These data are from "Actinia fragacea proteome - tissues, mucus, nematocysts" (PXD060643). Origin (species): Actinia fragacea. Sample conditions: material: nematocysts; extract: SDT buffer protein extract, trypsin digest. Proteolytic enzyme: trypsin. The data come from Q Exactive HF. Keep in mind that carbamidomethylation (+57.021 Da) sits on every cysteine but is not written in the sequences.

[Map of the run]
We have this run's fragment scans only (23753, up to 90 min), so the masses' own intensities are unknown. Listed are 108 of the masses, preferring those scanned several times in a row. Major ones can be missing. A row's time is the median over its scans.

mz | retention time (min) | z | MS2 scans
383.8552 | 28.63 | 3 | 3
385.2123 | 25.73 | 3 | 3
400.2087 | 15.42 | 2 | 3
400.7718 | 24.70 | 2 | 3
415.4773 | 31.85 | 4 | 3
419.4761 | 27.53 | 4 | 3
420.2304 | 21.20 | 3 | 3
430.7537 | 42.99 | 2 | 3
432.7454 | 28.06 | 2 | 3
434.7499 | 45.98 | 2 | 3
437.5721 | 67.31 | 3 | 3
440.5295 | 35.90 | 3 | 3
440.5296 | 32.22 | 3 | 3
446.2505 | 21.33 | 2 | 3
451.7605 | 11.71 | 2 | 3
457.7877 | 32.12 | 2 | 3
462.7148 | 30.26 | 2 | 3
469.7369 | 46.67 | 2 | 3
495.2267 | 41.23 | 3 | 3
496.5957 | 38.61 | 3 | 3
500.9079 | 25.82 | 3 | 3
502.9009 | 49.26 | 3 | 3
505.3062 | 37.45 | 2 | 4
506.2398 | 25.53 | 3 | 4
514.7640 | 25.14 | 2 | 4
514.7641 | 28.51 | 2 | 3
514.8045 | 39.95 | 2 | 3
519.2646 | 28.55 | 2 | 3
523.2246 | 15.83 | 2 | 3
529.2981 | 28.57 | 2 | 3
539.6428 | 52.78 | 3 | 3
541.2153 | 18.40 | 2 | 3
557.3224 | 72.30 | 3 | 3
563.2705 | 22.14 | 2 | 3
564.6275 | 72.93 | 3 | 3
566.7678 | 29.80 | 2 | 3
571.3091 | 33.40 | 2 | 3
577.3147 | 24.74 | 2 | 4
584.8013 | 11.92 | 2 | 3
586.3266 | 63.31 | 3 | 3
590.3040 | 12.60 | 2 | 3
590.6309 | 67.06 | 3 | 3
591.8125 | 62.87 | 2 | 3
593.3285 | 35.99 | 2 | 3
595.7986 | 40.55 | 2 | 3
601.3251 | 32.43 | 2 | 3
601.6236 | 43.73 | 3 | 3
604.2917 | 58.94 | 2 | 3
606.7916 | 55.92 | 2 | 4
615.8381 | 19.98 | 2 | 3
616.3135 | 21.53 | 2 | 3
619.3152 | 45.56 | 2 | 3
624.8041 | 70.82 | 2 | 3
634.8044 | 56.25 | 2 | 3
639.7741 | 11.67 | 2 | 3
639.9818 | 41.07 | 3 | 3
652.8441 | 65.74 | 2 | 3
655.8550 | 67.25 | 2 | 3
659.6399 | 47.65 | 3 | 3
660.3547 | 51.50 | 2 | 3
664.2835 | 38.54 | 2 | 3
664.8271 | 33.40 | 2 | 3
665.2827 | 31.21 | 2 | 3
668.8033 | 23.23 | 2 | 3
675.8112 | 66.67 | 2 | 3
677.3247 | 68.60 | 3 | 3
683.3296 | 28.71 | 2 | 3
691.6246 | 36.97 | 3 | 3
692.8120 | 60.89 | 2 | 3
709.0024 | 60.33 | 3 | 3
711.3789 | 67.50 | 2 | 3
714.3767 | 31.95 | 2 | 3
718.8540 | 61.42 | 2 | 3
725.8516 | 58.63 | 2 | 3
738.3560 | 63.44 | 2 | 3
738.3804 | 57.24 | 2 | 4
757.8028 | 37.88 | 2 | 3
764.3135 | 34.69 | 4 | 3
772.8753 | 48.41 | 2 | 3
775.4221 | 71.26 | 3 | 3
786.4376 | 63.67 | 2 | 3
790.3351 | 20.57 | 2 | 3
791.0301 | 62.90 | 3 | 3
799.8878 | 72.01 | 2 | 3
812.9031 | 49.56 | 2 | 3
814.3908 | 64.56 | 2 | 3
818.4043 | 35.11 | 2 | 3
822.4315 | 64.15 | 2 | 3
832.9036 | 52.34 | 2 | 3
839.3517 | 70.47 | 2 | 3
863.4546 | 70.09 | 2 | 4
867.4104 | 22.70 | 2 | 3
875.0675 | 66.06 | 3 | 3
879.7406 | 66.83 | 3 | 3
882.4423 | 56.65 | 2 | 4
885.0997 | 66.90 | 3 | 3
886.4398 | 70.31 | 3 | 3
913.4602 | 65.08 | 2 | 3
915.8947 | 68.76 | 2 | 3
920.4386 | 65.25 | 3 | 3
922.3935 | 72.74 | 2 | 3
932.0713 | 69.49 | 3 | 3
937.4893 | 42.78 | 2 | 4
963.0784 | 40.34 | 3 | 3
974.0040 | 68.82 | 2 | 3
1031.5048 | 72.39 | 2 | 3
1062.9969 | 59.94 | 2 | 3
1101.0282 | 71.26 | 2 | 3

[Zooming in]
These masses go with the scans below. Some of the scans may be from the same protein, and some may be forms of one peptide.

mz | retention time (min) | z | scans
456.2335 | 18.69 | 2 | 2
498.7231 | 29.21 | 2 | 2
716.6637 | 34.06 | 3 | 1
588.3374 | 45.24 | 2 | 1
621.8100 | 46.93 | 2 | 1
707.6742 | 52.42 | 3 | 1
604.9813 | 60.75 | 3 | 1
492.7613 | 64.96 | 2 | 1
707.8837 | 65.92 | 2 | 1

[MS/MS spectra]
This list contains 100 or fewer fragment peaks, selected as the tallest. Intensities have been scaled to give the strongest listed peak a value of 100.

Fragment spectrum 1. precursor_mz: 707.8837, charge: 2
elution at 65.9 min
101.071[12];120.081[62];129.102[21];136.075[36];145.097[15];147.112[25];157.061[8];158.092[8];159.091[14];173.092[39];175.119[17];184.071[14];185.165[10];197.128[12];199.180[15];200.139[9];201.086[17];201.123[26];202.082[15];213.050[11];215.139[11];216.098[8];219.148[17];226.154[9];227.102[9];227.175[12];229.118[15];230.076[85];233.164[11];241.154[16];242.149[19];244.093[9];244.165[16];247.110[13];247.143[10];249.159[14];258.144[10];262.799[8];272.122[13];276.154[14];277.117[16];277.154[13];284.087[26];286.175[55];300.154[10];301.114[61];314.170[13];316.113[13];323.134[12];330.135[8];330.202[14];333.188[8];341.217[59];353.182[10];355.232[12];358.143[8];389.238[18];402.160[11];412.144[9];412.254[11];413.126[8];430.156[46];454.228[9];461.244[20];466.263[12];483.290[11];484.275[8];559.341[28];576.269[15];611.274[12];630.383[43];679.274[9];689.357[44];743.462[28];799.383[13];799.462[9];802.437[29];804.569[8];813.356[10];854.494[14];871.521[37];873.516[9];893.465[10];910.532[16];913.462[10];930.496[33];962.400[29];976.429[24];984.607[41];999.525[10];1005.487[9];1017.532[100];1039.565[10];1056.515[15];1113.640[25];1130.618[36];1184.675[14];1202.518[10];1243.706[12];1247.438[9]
Candidate: NDAEIQLAGLLEK with an M+1 precursor, probability 90%
Interpreted peaks:
  101.071 imm(Q)
  129.102 y(1)-H2O
  147.112 y(1)
  202.082 a(2)
  213.050 b(2)-NH3
  230.076 b(2)
  242.149 internal LAG
  258.144 y(2)-H2O
  276.154 y(2)
  284.087 b(3)-NH3
  301.114 b(3)
  314.170 internal AEI
  316.113 internal DAE
  355.232 internal IQL
  389.238 y(3)
  402.160 a(4)
  412.144 b(4)-H2O
  413.126 b(4)-NH3
  430.156 b(4)
  484.275 internal EIQL
  559.341 y(5)
  630.383 y(6)
  743.462 y(7)
  854.494 y(8)-NH3
  871.521 y(8)
  984.607 y(9)
  1113.640 y(10)
  1184.675 y(11)

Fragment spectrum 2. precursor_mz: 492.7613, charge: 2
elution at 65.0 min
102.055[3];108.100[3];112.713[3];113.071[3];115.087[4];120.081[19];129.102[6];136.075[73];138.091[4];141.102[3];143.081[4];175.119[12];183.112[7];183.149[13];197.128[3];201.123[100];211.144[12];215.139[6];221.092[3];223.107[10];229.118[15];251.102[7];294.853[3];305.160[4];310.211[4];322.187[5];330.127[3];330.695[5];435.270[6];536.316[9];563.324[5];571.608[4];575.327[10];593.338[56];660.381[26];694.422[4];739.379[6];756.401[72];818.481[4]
Candidate: DLYGTLFR, probability 99%
Interpreted peaks:
  120.081 imm(F)
  136.075 imm(Y)
  175.119 y(1)
  197.128 internal TL-H2O
  201.123 a(2)
  215.139 internal TL
  221.092 internal YG
  229.118 b(2)
  305.160 y(2)-NH3
  322.187 y(2)
  435.270 y(3)
  536.316 y(4)
  575.327 y(5)-H2O
  593.338 y(5)
  739.379 y(6)-NH3
  756.401 y(6)

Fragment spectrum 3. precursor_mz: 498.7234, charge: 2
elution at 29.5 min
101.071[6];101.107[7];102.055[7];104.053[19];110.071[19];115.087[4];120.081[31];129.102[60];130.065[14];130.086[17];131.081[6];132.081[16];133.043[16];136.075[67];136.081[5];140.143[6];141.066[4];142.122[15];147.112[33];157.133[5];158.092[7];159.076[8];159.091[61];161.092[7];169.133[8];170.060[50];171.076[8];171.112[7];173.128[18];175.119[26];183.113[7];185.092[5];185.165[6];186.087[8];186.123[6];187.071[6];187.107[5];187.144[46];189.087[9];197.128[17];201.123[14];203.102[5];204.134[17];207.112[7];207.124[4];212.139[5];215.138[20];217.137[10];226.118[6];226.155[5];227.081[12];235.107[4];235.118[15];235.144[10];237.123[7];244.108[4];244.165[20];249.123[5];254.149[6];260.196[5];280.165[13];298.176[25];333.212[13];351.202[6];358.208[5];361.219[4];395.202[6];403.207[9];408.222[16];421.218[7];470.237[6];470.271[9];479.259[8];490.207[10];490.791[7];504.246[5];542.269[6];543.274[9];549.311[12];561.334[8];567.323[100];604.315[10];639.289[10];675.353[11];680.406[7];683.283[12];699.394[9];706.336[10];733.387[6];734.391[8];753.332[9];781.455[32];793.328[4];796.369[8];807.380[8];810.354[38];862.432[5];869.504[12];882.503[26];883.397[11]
Candidate: unknown

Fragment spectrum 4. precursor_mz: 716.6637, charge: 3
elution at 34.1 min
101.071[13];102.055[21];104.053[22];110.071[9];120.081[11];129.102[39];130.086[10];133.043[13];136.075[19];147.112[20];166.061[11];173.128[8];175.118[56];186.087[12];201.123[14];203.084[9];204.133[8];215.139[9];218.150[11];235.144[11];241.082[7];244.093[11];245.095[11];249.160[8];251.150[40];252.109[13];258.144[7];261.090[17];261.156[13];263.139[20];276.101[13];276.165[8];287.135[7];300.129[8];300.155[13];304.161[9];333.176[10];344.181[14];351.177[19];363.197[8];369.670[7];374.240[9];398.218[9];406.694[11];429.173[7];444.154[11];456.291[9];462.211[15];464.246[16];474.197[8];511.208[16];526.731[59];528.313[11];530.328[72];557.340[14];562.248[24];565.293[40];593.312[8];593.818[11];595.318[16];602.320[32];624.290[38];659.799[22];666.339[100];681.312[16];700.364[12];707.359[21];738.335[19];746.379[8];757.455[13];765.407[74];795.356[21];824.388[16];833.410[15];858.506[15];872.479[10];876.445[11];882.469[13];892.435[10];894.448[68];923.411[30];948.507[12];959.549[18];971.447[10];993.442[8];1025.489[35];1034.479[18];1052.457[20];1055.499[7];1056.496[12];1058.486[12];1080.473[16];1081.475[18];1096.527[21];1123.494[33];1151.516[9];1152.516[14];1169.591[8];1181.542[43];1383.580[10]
Candidate: NHVCIGGGQEAMEVTTTSTR, probability 99%
Interpreted peaks:
  101.071 imm(Q)
  102.055 imm(E)
  104.053 imm(M)
  110.071 imm(H)
  133.043 imm(C(cam))
  173.128 internal VT-CO
  175.118 y(1)
  186.087 internal GQ
  201.123 internal VT
  203.084 internal AM
  252.109 b(2)
  261.090 internal ME
  276.165 y(2)
  300.129 internal GGGQ
  351.177 b(3)
  363.197 y(3)
  369.670 b(7)^2
  462.211 b(9)^2
  464.246 y(4)
  511.208 b(4)
  526.731 b(10)^2
  562.248 b(11)^2
  565.293 y(5)
  624.290 b(5)
  666.339 y(6)
  681.312 b(6)
  738.335 b(7)
  765.407 y(7)
  795.356 b(8)
  876.445 y(8)-H2O
  894.448 y(8)
  923.411 b(9)
  1025.489 y(9)
  1052.457 b(10)
  1096.527 y(10)
  1123.494 b(11)
  1383.580 b(13)
Likely also present: VKPNADGSLLASCSNDQTIR [z=3] - y(6) 746.379, y(7) 833.410, b(9) 882.469, y(8) 993.442, y(9) 1080.473

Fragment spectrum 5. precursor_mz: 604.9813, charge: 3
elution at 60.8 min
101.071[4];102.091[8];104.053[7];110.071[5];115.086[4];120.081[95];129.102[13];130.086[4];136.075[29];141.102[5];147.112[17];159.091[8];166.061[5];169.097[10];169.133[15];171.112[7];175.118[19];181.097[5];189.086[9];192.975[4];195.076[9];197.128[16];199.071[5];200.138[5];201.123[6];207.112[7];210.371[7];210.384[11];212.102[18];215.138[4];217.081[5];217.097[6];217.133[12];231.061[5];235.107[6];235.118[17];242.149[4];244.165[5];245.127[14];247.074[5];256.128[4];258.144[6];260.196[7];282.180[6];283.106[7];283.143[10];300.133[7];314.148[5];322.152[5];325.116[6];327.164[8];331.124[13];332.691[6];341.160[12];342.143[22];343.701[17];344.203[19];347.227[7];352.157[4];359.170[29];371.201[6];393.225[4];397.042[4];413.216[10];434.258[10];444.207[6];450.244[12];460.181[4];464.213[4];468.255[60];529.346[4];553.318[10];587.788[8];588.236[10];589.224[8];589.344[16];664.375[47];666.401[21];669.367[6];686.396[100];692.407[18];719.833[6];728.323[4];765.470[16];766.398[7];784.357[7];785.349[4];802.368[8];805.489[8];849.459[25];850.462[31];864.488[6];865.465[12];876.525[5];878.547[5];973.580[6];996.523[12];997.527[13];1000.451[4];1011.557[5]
Candidate: QDFNTPVFSIPVPHSK, probability 90%
Interpreted peaks:
  101.071 a(1)
  110.071 imm(H)
  120.081 imm(F)
  129.102 y(1)-H2O
  130.086 y(1)-NH3
  147.112 y(1)
  322.152 internal PHS
  332.691 y(6)^2
  371.201 y(3)
  450.244 y(4)-H2O
  468.255 y(4)
  588.236 b(5)-H2O
  589.224 b(5)-NH3
  664.375 y(6)
  784.357 b(7)-H2O
  785.349 b(7)-NH3
  802.368 b(7)
  864.488 y(8)
  1011.557 y(9)

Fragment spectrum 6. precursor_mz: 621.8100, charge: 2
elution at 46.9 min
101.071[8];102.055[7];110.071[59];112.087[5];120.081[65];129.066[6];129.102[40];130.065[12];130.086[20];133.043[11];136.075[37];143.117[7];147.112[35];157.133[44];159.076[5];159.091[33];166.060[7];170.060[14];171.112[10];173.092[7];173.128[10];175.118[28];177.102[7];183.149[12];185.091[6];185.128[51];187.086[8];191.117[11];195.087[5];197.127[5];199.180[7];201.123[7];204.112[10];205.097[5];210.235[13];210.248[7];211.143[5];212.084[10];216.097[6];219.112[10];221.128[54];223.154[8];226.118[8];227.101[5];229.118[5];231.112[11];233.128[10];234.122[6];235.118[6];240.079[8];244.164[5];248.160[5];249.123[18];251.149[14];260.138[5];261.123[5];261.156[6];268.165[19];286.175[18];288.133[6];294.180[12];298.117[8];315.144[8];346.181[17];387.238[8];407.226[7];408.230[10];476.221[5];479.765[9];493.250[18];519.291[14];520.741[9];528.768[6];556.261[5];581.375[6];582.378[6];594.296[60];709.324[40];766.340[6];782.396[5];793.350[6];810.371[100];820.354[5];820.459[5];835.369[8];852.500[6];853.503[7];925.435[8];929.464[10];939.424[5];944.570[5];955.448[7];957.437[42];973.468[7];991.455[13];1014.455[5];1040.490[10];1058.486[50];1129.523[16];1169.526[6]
Candidate: LATFTDTFGNR, probability 99%
Interpreted peaks:
  112.087 imm(R-NH3)
  120.081 imm(F)
  157.133 a(2)
  173.092 internal AT
  175.118 y(1)
  177.102 internal FG-CO
  185.128 b(2)
  205.097 internal FG
  221.128 internal TF-CO
  231.112 internal TF-H2O
  249.123 internal TF
  268.165 b(3)-H2O
  286.175 b(3)
  346.181 y(3)
  476.221 y(4)-NH3
  493.250 y(4)
  520.741 y(9)-H2O^2
  556.261 y(10)-H2O^2
  594.296 y(5)
  709.324 y(6)
  793.350 y(7)-NH3
  810.371 y(7)
  939.424 y(8)-H2O
  957.437 y(8)
  1058.486 y(9)
  1129.523 y(10)

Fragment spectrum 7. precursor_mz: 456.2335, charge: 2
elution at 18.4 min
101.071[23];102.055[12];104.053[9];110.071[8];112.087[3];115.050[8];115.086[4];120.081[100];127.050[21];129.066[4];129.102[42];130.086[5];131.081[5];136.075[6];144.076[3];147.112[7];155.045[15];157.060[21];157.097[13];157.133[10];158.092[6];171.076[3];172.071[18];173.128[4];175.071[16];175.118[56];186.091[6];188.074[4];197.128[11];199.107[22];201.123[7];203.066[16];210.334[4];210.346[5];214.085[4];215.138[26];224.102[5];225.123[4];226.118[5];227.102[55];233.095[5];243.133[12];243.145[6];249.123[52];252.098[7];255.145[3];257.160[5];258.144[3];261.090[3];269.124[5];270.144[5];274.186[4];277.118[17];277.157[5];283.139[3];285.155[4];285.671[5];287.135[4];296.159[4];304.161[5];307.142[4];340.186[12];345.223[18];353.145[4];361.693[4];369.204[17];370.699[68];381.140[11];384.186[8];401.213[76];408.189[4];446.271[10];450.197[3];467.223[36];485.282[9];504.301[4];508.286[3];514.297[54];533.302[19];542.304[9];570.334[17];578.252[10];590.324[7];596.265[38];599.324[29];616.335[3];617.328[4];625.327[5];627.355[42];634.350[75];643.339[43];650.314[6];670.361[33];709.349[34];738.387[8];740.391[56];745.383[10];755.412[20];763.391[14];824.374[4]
Candidate: FETSTAVR with an M+1 precursor, probability 90%
Interpreted peaks:
  102.055 imm(E)
  112.087 imm(R-NH3)
  120.081 imm(F)
  158.092 y(1)-NH3
  175.118 y(1)
  249.123 a(2)
  257.160 y(2)-NH3
  274.186 y(2)
  277.118 b(2)
  345.223 y(3)
  446.271 y(4)
  533.302 y(5)
  616.335 y(6)-H2O
  617.328 y(6)-NH3
  634.350 y(6)
  745.383 y(7)-H2O
  763.391 y(7)

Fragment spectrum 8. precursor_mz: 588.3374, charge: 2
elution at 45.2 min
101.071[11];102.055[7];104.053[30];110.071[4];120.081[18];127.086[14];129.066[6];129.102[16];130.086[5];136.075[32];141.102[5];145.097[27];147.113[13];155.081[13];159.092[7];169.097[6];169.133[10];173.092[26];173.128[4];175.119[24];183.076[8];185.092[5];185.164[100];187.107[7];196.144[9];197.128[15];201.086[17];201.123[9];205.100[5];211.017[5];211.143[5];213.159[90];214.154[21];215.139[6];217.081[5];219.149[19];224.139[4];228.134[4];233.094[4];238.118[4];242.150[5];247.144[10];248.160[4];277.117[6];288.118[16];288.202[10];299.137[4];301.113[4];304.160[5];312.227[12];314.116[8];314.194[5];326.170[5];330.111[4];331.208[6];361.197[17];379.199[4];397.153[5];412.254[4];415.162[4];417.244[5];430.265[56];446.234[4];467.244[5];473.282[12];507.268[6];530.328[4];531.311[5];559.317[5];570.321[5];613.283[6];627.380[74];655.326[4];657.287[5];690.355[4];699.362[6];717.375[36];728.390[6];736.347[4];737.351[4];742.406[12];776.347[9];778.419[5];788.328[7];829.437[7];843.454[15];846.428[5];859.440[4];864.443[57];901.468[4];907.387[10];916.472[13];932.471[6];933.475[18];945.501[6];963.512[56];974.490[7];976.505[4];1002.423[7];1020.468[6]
Candidate: VIVFEGTPSVK, probability 99%
Interpreted peaks:
  102.055 imm(E)
  120.081 imm(F)
  129.102 y(1)-H2O
  130.086 y(1)-NH3
  147.113 y(1)
  185.164 a(2)
  213.159 b(2)
  288.118 internal EGT
  312.227 b(3)
  412.254 y(4)-H2O
  430.265 y(4)
  531.311 y(5)
  570.321 b(5)-H2O
  699.362 y(7)-H2O
  717.375 y(7)
  728.390 b(7)-H2O
  843.454 b(8)
  846.428 y(8)-H2O
  864.443 y(8)
  945.501 y(9)-H2O
  963.512 y(9)

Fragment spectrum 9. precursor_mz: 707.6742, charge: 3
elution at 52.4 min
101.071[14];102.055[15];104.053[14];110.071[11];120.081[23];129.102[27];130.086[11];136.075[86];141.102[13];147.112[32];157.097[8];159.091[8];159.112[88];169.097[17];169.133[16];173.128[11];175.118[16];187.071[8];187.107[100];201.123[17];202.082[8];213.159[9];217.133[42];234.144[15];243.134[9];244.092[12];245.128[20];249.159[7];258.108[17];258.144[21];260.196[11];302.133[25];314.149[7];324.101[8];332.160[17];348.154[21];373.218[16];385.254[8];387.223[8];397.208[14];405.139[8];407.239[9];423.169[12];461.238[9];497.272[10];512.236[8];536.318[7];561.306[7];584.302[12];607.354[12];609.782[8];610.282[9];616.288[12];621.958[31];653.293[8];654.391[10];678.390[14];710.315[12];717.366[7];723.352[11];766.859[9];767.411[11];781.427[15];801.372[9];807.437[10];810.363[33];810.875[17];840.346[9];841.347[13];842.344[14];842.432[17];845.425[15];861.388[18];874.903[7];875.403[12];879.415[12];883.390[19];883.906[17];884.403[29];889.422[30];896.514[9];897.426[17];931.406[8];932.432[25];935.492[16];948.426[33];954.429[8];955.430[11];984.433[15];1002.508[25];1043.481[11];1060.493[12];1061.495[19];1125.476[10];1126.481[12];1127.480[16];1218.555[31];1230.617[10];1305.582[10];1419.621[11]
Candidate: SVAPFSINSPHTGWQDYSK, probability 99%
Interpreted peaks:
  101.071 imm(Q)
  110.071 imm(H)
  120.081 imm(F)
  129.102 y(1)-H2O
  130.086 y(1)-NH3
  136.075 imm(Y)
  147.112 y(1)
  159.091 imm(W)
  159.112 a(2)
  169.097 b(2)-H2O
  187.107 b(2)
  234.144 y(2)
  258.144 b(3)
  314.149 internal PFS-H2O
  332.160 internal PFS
  397.208 y(3)
  512.236 y(4)
  609.782 y(10)^2
  610.282 y(10)^2+i
  621.958 y(16)^3
  653.293 y(11)^2
  710.315 y(12)^2
  766.859 y(13)^2
  801.372 y(14)-H2O^2
  810.363 y(14)^2
  874.903 y(15)-H2O^2
  875.403 y(15)-NH3^2
  883.390 y(7)
  883.906 y(15)^2
  884.403 y(15)^2+i
  932.432 y(16)^2
  984.433 y(8)
  1218.555 y(10)
  1305.582 y(11)
  1419.621 y(12)

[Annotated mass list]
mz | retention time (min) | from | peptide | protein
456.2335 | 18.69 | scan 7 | FETSTAVR with an M+1 precursor | Eukaryotic translation initiation factor 3 subunit I (A0A6P8I4L7)
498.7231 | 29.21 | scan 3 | unlabelled | -
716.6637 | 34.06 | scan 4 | NHVCIGGGQEAMEVTTTSTR | Eukaryotic translation initiation factor 3 subunit I (A0A6P8I4L7)
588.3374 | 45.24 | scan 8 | VIVFEGTPSVK | ATP-binding cassette sub-family E member 1-like (A0A6P8HPF7)
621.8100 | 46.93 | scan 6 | LATFTDTFGNR | Carboxypeptidase Q (A0A6P8H8F7)
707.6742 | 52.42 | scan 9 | SVAPFSINSPHTGWQDYSK | Carboxypeptidase Q (A0A6P8H8F7)
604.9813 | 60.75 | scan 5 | QDFNTPVFSIPVPHSK | Eukaryotic translation initiation factor 3 subunit I (A0A6P8I4L7)
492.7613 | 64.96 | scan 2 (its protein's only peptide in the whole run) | DLYGTLFR | Uncharacterized protein LOC116291575 (A0A6P8HPP1) (rests on one peptide)
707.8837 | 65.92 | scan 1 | NDAEIQLAGLLEK with an M+1 precursor | GRIP and coiled-coil domain-containing protein 2-like (A0A6P8IJG5)

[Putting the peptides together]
- Scans 4, 5 and 7: 3 peptides of Eukaryotic translation initiation factor 3 subunit I (LOC116295922, A0A6P8I4L7, Actinia tenebrosa). These scans cover residues 90-97, 129-144 and 239-258 of its 322 residues.
- Scans 6 and 9: 2 peptides of Carboxypeptidase Q (LOC116289924, A0A6P8H8F7, Actinia tenebrosa). These scans cover residues 72-82 and 211-229 of its 476 residues.